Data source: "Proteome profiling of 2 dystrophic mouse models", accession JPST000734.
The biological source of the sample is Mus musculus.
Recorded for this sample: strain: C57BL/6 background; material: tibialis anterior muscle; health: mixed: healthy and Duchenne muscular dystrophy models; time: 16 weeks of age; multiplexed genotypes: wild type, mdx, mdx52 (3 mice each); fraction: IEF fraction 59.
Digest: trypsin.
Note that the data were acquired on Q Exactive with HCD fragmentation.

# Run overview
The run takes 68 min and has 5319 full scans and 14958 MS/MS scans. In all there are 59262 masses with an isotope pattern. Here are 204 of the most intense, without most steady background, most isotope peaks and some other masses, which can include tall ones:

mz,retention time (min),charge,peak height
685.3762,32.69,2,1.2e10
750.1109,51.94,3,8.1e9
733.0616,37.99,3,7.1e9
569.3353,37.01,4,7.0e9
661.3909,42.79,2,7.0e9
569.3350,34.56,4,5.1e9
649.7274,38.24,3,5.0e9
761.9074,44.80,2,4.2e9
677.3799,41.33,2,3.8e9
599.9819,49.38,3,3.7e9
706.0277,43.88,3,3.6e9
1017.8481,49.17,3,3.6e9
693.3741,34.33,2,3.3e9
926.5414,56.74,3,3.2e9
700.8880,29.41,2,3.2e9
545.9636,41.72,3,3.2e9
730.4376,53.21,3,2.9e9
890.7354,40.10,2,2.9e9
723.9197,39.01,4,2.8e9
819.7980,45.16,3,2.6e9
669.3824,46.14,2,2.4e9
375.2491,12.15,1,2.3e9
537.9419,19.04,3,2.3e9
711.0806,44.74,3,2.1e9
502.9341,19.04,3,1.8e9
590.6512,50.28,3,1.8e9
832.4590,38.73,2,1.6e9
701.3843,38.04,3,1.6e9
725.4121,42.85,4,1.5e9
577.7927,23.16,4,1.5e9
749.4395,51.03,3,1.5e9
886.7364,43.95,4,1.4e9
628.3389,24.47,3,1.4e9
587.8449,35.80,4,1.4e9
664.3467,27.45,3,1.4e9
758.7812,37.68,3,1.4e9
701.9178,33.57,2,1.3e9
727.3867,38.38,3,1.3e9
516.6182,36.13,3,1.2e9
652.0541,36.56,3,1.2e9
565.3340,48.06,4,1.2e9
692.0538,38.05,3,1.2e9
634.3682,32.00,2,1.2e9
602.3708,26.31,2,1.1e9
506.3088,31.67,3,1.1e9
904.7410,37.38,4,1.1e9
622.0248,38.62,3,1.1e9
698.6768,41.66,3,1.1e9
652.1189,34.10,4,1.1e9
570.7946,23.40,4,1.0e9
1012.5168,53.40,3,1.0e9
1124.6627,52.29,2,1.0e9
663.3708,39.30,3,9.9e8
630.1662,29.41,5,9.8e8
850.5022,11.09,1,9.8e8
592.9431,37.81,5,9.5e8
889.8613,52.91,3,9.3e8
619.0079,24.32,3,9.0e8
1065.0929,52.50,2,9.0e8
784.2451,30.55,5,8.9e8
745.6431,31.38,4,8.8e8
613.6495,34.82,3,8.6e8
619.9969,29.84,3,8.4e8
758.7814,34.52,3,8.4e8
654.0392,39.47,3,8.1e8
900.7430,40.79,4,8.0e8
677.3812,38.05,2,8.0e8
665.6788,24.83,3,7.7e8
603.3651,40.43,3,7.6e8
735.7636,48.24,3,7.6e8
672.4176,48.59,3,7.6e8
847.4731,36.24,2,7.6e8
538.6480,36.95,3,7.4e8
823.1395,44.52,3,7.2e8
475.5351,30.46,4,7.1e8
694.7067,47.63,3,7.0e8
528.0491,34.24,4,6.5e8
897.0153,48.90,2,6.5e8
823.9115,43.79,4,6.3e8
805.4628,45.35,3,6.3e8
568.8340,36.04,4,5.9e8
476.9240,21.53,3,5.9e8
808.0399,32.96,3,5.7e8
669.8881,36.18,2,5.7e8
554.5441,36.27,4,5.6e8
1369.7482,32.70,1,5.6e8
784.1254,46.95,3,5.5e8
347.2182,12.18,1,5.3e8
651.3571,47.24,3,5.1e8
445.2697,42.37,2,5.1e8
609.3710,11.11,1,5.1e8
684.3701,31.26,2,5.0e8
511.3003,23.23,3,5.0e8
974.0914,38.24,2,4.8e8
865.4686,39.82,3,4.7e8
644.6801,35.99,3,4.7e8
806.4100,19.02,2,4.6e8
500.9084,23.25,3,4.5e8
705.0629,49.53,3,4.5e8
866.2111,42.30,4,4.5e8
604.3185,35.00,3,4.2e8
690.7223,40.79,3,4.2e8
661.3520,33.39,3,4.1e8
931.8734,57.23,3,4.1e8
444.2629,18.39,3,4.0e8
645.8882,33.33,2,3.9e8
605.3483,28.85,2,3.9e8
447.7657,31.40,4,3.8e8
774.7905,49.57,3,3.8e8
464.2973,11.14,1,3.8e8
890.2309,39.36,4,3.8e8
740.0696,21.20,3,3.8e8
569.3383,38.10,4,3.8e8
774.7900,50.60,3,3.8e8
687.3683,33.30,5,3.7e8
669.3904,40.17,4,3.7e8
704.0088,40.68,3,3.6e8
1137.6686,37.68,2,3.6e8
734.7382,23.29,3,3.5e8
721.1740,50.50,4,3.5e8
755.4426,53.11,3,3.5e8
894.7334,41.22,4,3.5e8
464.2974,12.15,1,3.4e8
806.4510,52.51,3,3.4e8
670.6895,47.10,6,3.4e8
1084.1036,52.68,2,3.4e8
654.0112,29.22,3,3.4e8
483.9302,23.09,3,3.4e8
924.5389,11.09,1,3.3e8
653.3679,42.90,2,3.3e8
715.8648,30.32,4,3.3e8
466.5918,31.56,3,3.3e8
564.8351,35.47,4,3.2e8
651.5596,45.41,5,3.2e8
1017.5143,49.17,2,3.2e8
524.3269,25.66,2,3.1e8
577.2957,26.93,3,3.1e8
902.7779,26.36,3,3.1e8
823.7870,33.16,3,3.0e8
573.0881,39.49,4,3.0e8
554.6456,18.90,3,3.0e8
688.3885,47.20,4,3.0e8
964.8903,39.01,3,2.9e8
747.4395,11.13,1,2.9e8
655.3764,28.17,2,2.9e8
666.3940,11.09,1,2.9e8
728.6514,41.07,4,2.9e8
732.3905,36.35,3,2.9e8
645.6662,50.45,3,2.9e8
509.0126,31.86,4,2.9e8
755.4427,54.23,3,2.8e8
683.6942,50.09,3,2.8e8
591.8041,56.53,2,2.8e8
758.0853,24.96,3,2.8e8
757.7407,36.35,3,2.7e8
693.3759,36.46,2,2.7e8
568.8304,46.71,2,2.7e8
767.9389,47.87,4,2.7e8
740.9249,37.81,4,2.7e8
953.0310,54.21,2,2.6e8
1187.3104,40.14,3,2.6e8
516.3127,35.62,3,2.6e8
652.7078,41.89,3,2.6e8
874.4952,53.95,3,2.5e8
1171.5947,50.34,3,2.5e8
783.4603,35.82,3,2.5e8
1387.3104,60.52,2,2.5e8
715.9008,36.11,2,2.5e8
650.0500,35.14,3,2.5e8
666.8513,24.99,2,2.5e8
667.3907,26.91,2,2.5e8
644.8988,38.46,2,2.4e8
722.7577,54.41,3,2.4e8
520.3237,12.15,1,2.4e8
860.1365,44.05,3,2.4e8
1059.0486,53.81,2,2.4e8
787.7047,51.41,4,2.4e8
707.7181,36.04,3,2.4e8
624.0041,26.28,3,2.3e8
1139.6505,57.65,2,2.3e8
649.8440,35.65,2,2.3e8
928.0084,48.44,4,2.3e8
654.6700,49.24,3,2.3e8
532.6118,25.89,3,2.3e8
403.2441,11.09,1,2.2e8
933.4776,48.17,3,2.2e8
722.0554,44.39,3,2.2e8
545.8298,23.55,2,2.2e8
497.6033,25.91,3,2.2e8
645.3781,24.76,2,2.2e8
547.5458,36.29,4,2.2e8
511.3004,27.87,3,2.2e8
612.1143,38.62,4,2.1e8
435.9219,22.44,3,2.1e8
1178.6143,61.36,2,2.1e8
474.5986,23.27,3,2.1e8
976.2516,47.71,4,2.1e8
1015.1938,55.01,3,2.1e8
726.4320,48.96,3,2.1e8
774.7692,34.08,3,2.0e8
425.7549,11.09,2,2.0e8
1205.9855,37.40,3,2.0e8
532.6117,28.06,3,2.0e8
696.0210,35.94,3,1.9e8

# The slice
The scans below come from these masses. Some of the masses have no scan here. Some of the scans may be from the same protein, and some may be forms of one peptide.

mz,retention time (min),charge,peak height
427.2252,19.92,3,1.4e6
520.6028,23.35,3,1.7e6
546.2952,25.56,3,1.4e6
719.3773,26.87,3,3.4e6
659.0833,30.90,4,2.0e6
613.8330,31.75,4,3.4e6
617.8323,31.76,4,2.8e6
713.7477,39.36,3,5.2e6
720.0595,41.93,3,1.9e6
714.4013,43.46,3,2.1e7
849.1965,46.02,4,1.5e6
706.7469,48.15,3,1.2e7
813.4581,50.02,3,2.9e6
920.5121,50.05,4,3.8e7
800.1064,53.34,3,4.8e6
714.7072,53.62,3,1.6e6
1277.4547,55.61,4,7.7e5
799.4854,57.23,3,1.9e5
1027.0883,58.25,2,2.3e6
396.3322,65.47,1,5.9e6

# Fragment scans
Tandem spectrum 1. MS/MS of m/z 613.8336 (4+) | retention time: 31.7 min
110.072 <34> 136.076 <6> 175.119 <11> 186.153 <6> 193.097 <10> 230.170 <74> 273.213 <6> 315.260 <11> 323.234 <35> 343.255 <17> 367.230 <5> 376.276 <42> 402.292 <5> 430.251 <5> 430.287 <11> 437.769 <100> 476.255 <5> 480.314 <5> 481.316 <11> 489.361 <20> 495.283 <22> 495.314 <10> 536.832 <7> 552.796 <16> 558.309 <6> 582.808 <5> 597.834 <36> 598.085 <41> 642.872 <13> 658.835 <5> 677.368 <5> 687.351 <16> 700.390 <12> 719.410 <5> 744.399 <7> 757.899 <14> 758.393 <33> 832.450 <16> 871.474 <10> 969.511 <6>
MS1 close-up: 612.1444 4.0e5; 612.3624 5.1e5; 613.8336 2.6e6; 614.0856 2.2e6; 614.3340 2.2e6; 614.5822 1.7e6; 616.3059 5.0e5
Rank 1: (+229.16)-LSW(+15.99)K(+229.16)M(+15.99)PDDDGGDRIK(+229.16)
Confidence: fairly high
Identified fragments:
| m/z | ion |
|---|---|
| 437.769 | y6(2+) |
| 230.170 | intact tag |
| 376.276 | y1 |
| 598.085 | prec-CH4SO(4+)+i |
| 597.834 | prec-CH4SO(4+) |
| 323.234 | y3(2+) |
| 495.283 | y7(2+) |
| 489.361 | y2 |
| 343.255 | b1 |
| 552.796 | y8(2+) |
| 315.260 | a1 |
| 430.287 | b2 |
| 495.314 | b4(2+) |
| 658.835 | y10(2+) |
| 402.292 | a2 |

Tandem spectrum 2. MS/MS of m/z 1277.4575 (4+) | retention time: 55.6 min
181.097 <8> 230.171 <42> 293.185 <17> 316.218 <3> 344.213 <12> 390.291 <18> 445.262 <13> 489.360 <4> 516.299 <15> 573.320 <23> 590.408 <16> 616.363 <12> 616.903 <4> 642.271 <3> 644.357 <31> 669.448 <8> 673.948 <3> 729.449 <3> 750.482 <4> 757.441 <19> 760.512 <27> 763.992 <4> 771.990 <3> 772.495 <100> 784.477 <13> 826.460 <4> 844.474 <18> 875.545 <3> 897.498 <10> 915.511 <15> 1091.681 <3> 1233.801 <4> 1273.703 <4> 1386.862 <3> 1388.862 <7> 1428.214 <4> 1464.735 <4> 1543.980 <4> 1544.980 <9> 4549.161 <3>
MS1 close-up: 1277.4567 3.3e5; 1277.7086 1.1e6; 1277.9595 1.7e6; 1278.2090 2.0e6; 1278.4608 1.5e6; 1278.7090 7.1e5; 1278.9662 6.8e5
Rank 1: no peptide assigned

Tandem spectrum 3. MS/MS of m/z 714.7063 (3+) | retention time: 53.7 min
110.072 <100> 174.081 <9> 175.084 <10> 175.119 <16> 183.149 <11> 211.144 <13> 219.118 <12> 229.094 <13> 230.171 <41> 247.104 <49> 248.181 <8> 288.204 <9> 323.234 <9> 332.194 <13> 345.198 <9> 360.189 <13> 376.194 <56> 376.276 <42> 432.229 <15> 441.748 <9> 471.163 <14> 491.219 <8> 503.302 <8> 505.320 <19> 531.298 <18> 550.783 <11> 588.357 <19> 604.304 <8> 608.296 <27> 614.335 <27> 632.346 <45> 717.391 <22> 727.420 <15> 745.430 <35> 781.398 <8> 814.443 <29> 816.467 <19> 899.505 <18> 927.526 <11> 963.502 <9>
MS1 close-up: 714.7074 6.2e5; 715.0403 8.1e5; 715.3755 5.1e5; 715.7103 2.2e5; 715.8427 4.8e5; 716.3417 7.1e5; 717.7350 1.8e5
Rank 1: (+229.16)-DSVTLHW(+31.99)DLPLIDGGSR
Confidence: fairly high
Identified fragments:
| m/z | ion |
|---|---|
| 110.072 | immonium H |
| 376.194 | y4 |
| 632.346 | b4 |
| 230.171 | intact tag |
| 745.430 | b5 |
| 814.443 | y8 |
| 608.296 | b8(2+) |
| 614.335 | b4-H2O |
| 717.391 | y7 |
| 531.298 | b3 |
| 175.119 | y1 |
| 432.229 | b2 |
| 727.420 | b5-H2O |
| 471.163 | internal HW(+31.99)D |
| 211.144 | internal LP |
| 183.149 | internal LP-CO |
| 550.783 | b7(2+) |
| 927.526 | y9 |
| 441.748 | b6(2+) |
| 345.198 | b1 |
| 503.302 | a3 |
| 604.304 | y6 |
| 491.219 | y5 |

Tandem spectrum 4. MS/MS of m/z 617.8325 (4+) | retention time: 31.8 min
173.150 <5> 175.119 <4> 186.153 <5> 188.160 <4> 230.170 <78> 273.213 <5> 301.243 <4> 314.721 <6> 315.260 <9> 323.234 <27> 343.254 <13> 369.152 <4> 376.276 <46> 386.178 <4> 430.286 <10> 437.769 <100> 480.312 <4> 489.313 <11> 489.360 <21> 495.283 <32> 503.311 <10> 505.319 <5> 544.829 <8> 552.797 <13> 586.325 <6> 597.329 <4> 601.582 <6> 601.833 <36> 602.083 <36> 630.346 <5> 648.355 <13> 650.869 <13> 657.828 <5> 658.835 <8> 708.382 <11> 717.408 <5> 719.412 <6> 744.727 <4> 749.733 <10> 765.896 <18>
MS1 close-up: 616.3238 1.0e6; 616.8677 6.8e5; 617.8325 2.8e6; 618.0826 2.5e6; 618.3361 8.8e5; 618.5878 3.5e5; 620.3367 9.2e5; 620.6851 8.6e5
Compared with scan 1, the neutral mass is about 16.00 Da heavier. Recurring here: scan 1's b2, y1, y2, y3(2+), y6(2+), y7(2+), y8(2+) and y10(2+). Shifted by that mass, divided by the ion's charge: scan 1's b4(2+) to 503.311.
Rank 1: (+229.16)-LSW(+31.99)K(+229.16)M(+15.99)PDDDGGDRIK(+229.16)
Confidence: fairly high
Identified fragments:
| m/z | ion |
|---|---|
| 437.769 | y6(2+) |
| 230.170 | intact tag |
| 376.276 | y1 |
| 601.833 | prec-CH4SO(4+) |
| 602.083 | prec-CH4SO(4+)+i |
| 495.283 | y7(2+) |
| 323.234 | y3(2+) |
| 489.360 | y2 |
| 552.797 | y8(2+) |
| 648.355 | b3 |
| 343.254 | b1 |
| 430.286 | b2 |
| 503.311 | b4(2+) |
| 315.260 | a1 |
| 658.835 | y10(2+) |
| 314.721 | y3-NH3(2+) |
| 630.346 | b3-H2O |
| 386.178 | internal GGDR |

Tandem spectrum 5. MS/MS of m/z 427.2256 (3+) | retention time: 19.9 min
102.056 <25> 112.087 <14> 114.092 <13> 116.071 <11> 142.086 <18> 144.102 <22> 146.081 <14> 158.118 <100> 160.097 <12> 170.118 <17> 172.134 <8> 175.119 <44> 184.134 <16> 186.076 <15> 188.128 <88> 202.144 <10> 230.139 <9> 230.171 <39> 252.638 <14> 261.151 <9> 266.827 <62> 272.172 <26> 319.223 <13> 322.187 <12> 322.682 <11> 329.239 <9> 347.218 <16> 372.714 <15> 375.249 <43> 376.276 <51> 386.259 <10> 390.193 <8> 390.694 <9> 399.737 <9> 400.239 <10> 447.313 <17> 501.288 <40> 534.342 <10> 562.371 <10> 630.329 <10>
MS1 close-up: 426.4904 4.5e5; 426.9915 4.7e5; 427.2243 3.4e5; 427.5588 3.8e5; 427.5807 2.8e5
Rank 1: (+229.16)-VGDEEW(+3.99)RR
Confidence: fairly high
Identified fragments:
| m/z | ion |
|---|---|
| 175.119 | y1 |
| 501.288 | b3 |
| 230.171 | intact tag |
| 102.056 | immonium E |
| 112.087 | immonium R-NH3 |
| 252.638 | y3-NH3(2+) |
| 630.329 | b4 |
| 386.259 | b2 |
| 329.239 | b1 |
| 261.151 | y3(2+) |
| 390.193 | y5(2+) |

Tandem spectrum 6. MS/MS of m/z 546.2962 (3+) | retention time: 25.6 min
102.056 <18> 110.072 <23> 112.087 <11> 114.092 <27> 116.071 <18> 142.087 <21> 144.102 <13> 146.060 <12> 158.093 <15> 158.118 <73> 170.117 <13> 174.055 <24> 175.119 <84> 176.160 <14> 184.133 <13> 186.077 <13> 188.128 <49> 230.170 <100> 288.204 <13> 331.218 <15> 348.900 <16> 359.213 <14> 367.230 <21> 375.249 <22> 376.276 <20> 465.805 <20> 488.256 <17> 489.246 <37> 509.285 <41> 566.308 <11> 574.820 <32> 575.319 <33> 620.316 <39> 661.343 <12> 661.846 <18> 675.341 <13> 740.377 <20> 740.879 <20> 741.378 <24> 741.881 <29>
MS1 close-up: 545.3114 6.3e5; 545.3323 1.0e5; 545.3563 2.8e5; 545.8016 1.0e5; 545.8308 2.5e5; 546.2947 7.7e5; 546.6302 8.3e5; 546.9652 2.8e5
Rank 1: (+229.16)-EEGK(+229.16)DNW(+31.99)IR
Confidence: fairly high
Identified fragments:
| m/z | ion |
|---|---|
| 230.170 | intact tag |
| 175.119 | y1 |
| 509.285 | b5(2+) |
| 620.316 | y4 |
| 489.246 | y3-NH3 |
| 575.319 | y7(2+) |
| 102.056 | immonium E |
| 488.256 | b2 |
| 331.218 | a1 |
| 158.093 | y1-NH3 |
| 359.213 | b1 |
| 288.204 | y2 |
| 675.341 | b7(2+) |
| 112.087 | immonium R-NH3 |
| 566.308 | b6(2+) |

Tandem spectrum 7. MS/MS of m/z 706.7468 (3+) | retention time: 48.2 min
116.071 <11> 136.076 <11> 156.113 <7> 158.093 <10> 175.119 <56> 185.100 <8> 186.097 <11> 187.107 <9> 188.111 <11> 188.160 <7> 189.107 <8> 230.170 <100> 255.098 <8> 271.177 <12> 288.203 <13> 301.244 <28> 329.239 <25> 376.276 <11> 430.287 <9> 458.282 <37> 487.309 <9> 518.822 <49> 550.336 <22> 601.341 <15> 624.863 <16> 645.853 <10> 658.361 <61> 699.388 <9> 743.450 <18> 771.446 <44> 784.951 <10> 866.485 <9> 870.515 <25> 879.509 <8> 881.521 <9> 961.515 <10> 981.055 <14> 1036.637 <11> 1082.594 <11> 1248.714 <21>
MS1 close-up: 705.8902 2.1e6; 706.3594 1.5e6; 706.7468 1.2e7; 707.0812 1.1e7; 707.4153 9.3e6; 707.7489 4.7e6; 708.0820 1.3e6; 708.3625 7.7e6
Rank 1: (+229.16)-VEE(+14.02)GIVPDK(+229.16)EYVLR
Confidence: fairly high
Identified fragments:
| m/z | ion |
|---|---|
| 230.170 | intact tag |
| 658.361 | b4 |
| 175.119 | y1 |
| 518.822 | y6(2+) |
| 771.446 | b5 |
| 458.282 | b2 |
| 301.244 | a1 |
| 329.239 | b1 |
| 870.515 | b6 |
| 550.336 | y4 |
| 1248.714 | y8 |
| 743.450 | a5 |
| 624.863 | y8(2+) |
| 601.341 | b3 |
| 288.203 | y2 |
| 271.177 | y2-NH3 |
| 136.076 | immonium Y |
| 1036.637 | y6 |
| 1082.594 | b8 |
| 784.951 | b10(2+) |
| 158.093 | y1-NH3 |
| 961.515 | internal PDK(+229.16)EYV |
| 430.287 | a2 |
| 487.309 | internal K(+229.16)E |
| 866.485 | b11(2+) |
| 699.388 | internal PDK(+229.16)E |

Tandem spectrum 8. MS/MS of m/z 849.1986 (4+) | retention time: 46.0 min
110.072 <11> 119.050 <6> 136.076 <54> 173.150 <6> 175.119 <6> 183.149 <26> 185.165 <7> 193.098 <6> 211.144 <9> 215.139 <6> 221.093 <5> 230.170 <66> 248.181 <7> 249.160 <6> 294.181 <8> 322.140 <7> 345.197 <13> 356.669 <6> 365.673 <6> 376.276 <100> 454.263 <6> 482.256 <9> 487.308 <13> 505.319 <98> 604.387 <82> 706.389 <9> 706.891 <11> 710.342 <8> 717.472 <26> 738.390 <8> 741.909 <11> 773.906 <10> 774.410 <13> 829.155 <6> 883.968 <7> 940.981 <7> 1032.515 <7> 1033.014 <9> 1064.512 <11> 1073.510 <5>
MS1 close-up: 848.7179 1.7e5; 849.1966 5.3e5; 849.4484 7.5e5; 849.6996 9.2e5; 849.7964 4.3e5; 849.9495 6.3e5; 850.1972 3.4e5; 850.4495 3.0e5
Rank 1: (+229.16)-DHM(+15.99)TVSW(+15.99)K(+229.16)APADDGGSPITGYLVEK(+229.16)
Confidence: very low
Identified fragments:
| m/z | ion |
|---|---|
| 376.276 | y1 |
| 505.319 | y2 |
| 604.387 | y3 |
| 230.170 | intact tag |
| 136.076 | immonium Y |
| 183.149 | internal PI-CO |
| 717.472 | y4 |
| 345.197 | b1 |
| 487.308 | y2-H2O |
| 774.410 | y13-NH3(2+) |
| 110.072 | immonium H |
| 1064.512 | b16-H2O(2+) |
| 773.906 | b9(2+) |
| 482.256 | b2 |
| 211.144 | internal PI |
| 738.390 | b8(2+) |
| 294.181 | y3-NH3(2+) |
| 322.140 | internal TGY |
| 454.263 | a2 |
| 356.669 | b4-H2O(2+) |
| 215.139 | internal IT |
| 365.673 | b4(2+) |
| 193.098 | internal GY-CO |
| 221.093 | internal GY |
| 1073.510 | b16(2+) |

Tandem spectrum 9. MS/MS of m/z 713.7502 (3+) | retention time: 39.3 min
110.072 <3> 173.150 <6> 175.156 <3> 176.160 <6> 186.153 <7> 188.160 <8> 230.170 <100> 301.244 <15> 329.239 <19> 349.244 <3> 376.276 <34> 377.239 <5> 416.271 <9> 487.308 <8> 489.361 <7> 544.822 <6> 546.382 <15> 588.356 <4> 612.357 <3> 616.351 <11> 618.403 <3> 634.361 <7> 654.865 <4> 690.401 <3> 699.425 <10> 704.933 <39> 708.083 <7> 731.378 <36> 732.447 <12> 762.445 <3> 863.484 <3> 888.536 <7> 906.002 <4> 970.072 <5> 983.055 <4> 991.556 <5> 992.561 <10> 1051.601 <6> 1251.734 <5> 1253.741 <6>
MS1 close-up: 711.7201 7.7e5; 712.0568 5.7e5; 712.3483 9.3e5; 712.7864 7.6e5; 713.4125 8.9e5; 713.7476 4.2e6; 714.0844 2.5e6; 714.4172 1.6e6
Rank 1: (+229.16)-VSAEN(+0.98)K(+229.16)YGVGEGLK(+229.16)
Confidence: high
Identified fragments:
| m/z | ion |
|---|---|
| 230.170 | intact tag |
| 704.933 | y9(2+) |
| 731.378 | b5 |
| 376.276 | y1 |
| 329.239 | b1 |
| 301.244 | a1 |
| 546.382 | y3 |
| 732.447 | y5 |
| 616.351 | b4 |
| 416.271 | b2 |
| 487.308 | b3 |
| 489.361 | y2 |
| 888.536 | y7 |
| 1051.601 | y8 |
| 544.822 | b6(2+) |
| 654.865 | b8(2+) |
| 906.002 | y13(2+) |
| 588.356 | a4 |
| 762.445 | y10(2+) |

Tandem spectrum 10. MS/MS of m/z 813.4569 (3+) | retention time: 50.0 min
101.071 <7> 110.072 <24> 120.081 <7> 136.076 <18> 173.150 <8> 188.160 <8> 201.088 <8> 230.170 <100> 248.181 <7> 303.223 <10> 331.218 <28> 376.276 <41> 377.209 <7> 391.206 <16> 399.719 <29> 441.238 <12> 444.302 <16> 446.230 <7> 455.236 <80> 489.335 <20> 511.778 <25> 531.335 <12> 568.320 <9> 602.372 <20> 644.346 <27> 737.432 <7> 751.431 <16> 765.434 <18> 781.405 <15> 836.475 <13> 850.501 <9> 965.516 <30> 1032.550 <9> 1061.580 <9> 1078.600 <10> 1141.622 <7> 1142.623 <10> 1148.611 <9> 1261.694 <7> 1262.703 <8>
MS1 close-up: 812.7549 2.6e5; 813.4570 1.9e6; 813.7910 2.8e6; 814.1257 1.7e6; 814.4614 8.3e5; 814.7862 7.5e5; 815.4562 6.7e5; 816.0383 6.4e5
Rank 1: (+229.16)-TISAYAELVISPSERTDK(+229.16)
Confidence: high
Identified fragments:
| m/z | ion |
|---|---|
| 230.170 | intact tag |
| 376.276 | y1 |
| 965.516 | b7 |
| 331.218 | b1 |
| 602.372 | b4 |
| 765.434 | b5 |
| 136.076 | immonium Y |
| 444.302 | b2 |
| 836.475 | b6 |
| 531.335 | b3 |
| 1078.600 | b8 |
| 303.223 | a1 |
| 1061.580 | y7 |
| 1148.611 | y8 |
| 1262.703 | y9+i |
| 1261.694 | y9 |
| 737.432 | y11(2+) |

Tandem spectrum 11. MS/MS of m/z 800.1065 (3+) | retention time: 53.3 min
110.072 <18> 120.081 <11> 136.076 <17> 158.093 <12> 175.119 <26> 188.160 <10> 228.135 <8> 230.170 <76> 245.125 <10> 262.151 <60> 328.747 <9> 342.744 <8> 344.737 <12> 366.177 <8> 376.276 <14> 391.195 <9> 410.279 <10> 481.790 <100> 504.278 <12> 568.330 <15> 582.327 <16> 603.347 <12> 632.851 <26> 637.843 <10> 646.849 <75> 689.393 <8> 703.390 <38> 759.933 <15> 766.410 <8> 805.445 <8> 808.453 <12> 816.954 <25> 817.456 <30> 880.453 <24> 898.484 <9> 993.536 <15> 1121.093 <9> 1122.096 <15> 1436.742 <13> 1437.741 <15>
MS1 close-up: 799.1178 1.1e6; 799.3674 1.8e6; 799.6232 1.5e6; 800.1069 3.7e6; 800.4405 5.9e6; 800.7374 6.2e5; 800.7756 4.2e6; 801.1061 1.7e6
Rank 1: (+229.16)-PK(+229.16)YDGGSEIINYVLESR
Confidence: high
Identified fragments:
| m/z | ion |
|---|---|
| 481.790 | b4(2+) |
| 230.170 | intact tag |
| 646.849 | b8(2+) |
| 262.151 | y2 |
| 703.390 | b9(2+) |
| 817.456 | b11(2+)+i |
| 175.119 | y1 |
| 816.954 | b11(2+) |
| 880.453 | y7 |
| 136.076 | immonium Y |
| 582.327 | b7(2+) |
| 993.536 | y8 |
| 1437.741 | y13+i |
| 759.933 | b10(2+) |
| 1436.742 | y13 |
| 158.093 | y1-NH3 |
| 504.278 | y4 |
| 603.347 | y5 |
| 245.125 | y2-NH3 |
| 637.843 | b8-H2O(2+) |
| 391.195 | y3 |
| 898.484 | b12(2+) |
| 766.410 | y6 |
| 228.135 | internal IN |
| 342.744 | b2(2+) |

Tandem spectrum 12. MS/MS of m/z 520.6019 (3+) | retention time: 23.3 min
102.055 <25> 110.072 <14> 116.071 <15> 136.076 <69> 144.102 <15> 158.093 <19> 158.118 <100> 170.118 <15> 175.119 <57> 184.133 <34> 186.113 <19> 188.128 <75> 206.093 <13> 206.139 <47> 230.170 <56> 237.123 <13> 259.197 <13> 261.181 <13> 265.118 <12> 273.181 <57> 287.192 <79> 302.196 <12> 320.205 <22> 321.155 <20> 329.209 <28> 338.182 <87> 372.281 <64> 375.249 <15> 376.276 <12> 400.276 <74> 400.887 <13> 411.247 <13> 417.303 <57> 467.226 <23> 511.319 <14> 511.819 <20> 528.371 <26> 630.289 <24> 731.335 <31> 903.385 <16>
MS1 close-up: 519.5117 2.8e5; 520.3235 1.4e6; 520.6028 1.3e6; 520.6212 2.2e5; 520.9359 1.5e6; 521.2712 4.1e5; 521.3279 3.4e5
Rank 1: GLK(+229.16)EGDTYEYR
Confidence: high
Identified fragments:
| m/z | ion |
|---|---|
| 338.182 | y2 |
| 136.076 | immonium Y |
| 175.119 | y1 |
| 230.170 | intact tag |
| 731.335 | y5 |
| 329.209 | b4(2+) |
| 528.371 | b3 |
| 102.055 | immonium E |
| 630.289 | y4 |
| 467.226 | y3 |
| 320.205 | b4-H2O(2+) |
| 321.155 | y2-NH3 |
| 158.093 | y1-NH3 |
| 903.385 | y7 |

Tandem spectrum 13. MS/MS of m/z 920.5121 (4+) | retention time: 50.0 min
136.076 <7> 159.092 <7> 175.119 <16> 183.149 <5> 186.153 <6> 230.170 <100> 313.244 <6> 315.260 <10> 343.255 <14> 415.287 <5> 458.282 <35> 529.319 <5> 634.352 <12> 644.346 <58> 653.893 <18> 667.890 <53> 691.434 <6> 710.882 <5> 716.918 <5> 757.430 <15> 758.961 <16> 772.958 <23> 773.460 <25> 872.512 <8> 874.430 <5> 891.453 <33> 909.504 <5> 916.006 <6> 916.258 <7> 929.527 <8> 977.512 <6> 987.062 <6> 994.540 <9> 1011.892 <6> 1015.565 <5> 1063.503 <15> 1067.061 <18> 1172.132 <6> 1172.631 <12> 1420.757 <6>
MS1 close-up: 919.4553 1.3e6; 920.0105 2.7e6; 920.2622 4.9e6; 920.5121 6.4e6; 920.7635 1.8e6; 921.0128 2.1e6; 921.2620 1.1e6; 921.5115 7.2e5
Rank 1: (+229.16)-IDADIYGK(+229.16)PIPTTQWVK(+229.16)GDQELSSTAR picked at isotope +2
Confidence: high
Identified fragments:
| m/z | ion |
|---|---|
| 230.170 | intact tag |
| 644.346 | b4 |
| 667.890 | b8(2+) |
| 458.282 | b2 |
| 891.453 | y8 |
| 773.460 | b10(2+)+i |
| 772.958 | b10(2+) |
| 1067.061 | y17(2+) |
| 175.119 | y1 |
| 1063.503 | y10 |
| 757.430 | b5 |
| 343.255 | b1 |
| 1172.631 | y19(2+)+i |
| 634.352 | y6 |
| 315.260 | a1 |
| 929.527 | b19(3+) |
| 136.076 | immonium Y |
| 159.092 | immonium W |
| 1420.757 | y11 |
| 1172.132 | y19(2+) |
| 977.512 | b7 |
| 1011.892 | y23(3+) |
| 691.434 | internal IYGK(+229.16) |
| 710.882 | y11(2+) |
| 529.319 | b3 |
| 874.430 | y8-NH3 |
| 415.287 | internal GK(+229.16) |

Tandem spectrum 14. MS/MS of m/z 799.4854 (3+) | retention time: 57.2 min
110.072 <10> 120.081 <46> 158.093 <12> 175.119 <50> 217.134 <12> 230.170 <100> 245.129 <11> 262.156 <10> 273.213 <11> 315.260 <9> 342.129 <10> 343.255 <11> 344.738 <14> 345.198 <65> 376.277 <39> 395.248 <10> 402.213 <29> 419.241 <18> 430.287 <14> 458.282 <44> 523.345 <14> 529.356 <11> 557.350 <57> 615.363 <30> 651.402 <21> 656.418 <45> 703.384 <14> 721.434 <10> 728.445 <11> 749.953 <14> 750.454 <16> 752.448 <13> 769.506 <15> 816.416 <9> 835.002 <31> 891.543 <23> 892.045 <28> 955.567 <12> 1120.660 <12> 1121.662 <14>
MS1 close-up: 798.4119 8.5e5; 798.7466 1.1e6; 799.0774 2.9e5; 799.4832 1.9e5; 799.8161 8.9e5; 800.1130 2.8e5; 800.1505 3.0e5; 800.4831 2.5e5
Rank 1: (+229.16)-DIVVIEGEK(+229.16)LNIPVPFR
Confidence: high
Identified fragments:
| m/z | ion |
|---|---|
| 230.170 | intact tag |
| 345.198 | b1 |
| 557.350 | b3 |
| 175.119 | y1 |
| 120.081 | immonium F |
| 656.418 | b4 |
| 458.282 | b2 |
| 835.002 | b11(2+) |
| 615.363 | y5 |
| 402.213 | y3-NH3 |
| 892.045 | b12(2+)+i |
| 891.543 | b12(2+) |
| 419.241 | y3 |
| 750.454 | y11(2+)+i |
| 769.506 | b5 |
| 430.287 | a2 |
| 749.953 | y11(2+) |
| 158.093 | y1-NH3 |
| 217.134 | internal PF-CO |
| 955.567 | b7 |
| 245.129 | internal PF |
| 728.445 | y6 |
| 529.356 | a3 |
| 721.434 | b9(2+) |

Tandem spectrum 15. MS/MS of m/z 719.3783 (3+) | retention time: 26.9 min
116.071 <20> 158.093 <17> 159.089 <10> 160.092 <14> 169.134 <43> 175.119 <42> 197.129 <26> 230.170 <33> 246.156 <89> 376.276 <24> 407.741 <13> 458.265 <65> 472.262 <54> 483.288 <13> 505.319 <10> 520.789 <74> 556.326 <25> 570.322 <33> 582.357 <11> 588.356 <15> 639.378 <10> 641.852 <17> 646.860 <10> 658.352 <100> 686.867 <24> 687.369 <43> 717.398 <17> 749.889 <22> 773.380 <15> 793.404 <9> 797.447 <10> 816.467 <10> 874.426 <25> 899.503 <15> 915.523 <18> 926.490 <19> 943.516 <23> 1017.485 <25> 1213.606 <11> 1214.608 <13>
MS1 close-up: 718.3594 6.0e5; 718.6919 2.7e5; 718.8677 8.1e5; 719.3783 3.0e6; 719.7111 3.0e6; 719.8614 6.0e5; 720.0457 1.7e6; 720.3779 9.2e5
Rank 1: (+229.16)-NRVGTGEPVE(+14.02)TDSPVEAR
Confidence: fairly high
Identified fragments:
| m/z | ion |
|---|---|
| 658.352 | y6 |
| 246.156 | y2 |
| 520.789 | b8(2+) |
| 472.262 | b7(2+) |
| 169.134 | internal PV-CO |
| 175.119 | y1 |
| 570.322 | b9(2+) |
| 230.170 | intact tag |
| 197.129 | internal PV |
| 1017.485 | y9 |
| 874.426 | y8 |
| 943.516 | b7 |
| 749.889 | b12(2+) |
| 926.490 | b7-NH3 |
| 915.523 | a7 |
| 641.852 | b10(2+) |
| 158.093 | y1-NH3 |
| 773.380 | y7 |
| 407.741 | b6(2+) |
| 1214.608 | y11+i |
| 483.288 | b2-NH3 |
| 582.357 | b3-NH3 |
| 1213.606 | y11 |
| 797.447 | b6-NH3 |
| 639.378 | b4-NH3 |
| 793.404 | b13(2+) |

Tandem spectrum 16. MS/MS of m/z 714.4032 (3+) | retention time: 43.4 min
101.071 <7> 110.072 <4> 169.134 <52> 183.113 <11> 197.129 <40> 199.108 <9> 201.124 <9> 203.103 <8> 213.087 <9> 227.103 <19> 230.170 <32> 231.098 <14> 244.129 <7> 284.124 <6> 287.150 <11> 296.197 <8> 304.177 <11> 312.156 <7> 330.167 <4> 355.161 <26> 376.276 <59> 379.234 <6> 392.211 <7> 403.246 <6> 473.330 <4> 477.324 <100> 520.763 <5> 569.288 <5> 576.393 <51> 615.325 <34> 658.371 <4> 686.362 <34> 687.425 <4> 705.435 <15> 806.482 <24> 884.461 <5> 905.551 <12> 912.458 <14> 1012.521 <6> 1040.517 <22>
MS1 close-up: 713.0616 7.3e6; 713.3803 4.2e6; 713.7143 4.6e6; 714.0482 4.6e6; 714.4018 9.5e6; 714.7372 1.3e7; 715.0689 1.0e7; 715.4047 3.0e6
Rank 1: FRVPDAPEQPVVTEVTK(+229.16)
Confidence: fairly high
Identified fragments:
| m/z | ion |
|---|---|
| 477.324 | y2 |
| 376.276 | y1 |
| 169.134 | internal VP-CO |
| 576.393 | y3 |
| 197.129 | internal VP |
| 615.325 | b5 |
| 686.362 | b6 |
| 230.170 | intact tag |
| 355.161 | internal PEQ |
| 806.482 | y5 |
| 1040.517 | b9 |
| 227.103 | internal PE |
| 705.435 | y4 |
| 912.458 | b8 |
| 231.098 | internal TE |
| 905.551 | y6 |
| 287.150 | b2-NH3 |
| 183.113 | internal VT-H2O |
| 304.177 | b2 |
| 213.087 | internal PD |
| 199.108 | internal PE-CO |
| 201.124 | internal VT |
| 203.103 | internal TE-CO |
| 296.197 | internal PVV |
| 392.211 | b7(2+) |
| 312.156 | internal VPD |
| 101.071 | immonium Q |
| 1012.521 | a9 |
| 403.246 | b3 |
| 284.124 | internal PDA |
| 884.461 | a8 |
| 569.288 | b10(2+) |
| 520.763 | b9(2+) |
| 687.425 | y4-H2O |
| 330.167 | internal VTE |
| 658.371 | a6 |

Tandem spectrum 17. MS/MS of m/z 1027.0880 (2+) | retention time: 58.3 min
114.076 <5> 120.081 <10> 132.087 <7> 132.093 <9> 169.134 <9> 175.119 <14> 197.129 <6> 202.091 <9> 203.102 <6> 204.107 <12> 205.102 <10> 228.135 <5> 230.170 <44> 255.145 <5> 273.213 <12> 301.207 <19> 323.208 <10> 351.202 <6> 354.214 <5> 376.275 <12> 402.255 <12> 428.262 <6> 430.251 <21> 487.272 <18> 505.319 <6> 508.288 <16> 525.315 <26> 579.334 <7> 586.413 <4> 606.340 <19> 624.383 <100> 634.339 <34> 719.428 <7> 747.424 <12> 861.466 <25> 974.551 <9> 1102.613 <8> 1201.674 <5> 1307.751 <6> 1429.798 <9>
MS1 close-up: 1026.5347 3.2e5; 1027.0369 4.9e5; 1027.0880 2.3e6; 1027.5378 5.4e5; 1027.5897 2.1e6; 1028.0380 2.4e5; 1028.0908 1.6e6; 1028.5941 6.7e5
Rank 1: (+229.16)-AEGFINLQVIDVPGPVR
Confidence: high
Identified fragments:
| m/z | ion |
|---|---|
| 624.383 | y6 |
| 230.170 | intact tag |
| 634.339 | b4 |
| 525.315 | y5 |
| 861.466 | b6 |
| 430.251 | b2 |
| 301.207 | b1 |
| 487.272 | b3 |
| 508.288 | y5-NH3 |
| 175.119 | y1 |
| 747.424 | b5 |
| 273.213 | a1 |
| 402.255 | a2 |
| 120.081 | immonium F |
| 974.551 | b7 |
| 169.134 | internal VP-CO |
| 1429.798 | b11 |
| 1102.613 | b8 |
| 719.428 | a5 |
| 428.262 | y4 |
| 351.202 | internal VPGP |
| 197.129 | internal VP |
| 354.214 | y3-NH3 |
| 1201.674 | b9 |
| 228.135 | internal IN |

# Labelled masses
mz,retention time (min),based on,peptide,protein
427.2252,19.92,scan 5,(+229.16)-VGDEEW(+3.99)RR,Ttn
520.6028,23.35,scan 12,GLK(+229.16)EGDTYEYR,Ttn
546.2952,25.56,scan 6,(+229.16)-EEGK(+229.16)DNW(+31.99)IR,Ttn
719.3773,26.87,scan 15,(+229.16)-NRVGTGEPVE(+14.02)TDSPVEAR,Ttn
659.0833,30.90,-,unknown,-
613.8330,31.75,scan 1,(+229.16)-LSW(+15.99)K(+229.16)M(+15.99)PDDDGGDRIK(+229.16),Ttn
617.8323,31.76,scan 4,(+229.16)-LSW(+31.99)K(+229.16)M(+15.99)PDDDGGDRIK(+229.16),Ttn
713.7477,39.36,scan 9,(+229.16)-VSAEN(+0.98)K(+229.16)YGVGEGLK(+229.16),Ttn
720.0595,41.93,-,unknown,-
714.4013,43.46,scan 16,FRVPDAPEQPVVTEVTK(+229.16),Ttn
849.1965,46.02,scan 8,(+229.16)-DHM(+15.99)TVSW(+15.99)K(+229.16)APADDGGSPITGYLVEK(+229.16) (only a guess),"Ttn, if the peptide is right"
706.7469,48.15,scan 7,(+229.16)-VEE(+14.02)GIVPDK(+229.16)EYVLR,Ttn
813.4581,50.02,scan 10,(+229.16)-TISAYAELVISPSERTDK(+229.16),Ttn
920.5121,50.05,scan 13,(+229.16)-IDADIYGK(+229.16)PIPTTQWVK(+229.16)GDQELSSTAR picked at isotope +2,Ttn
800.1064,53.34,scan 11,(+229.16)-PK(+229.16)YDGGSEIINYVLESR,Ttn
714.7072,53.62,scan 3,(+229.16)-DSVTLHW(+31.99)DLPLIDGGSR,Ttn
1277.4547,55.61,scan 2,unknown,-
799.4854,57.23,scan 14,(+229.16)-DIVVIEGEK(+229.16)LNIPVPFR,Ttn
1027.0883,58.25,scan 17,(+229.16)-AEGFINLQVIDVPGPVR,Ttn
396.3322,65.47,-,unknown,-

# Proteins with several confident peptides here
- Scans 1, 3, 4, 5, 6, 7, 9, 10, 11, 12, 13, 14, 15, 16 and 17: 14 peptides of Titin (Ttn, A2ASS6). These scans cover residues 14867-14883, 14957-14974, 15121-15129, 15234-15251, 16135-16148, 16184-16200, 17719-17733, 18529-18545, 18569-18579, 18798-18814, 18943-18950, 21939-21952, 22671-22687 and 24352-24378 of its 35213 residues. Scan 8 may belong here too.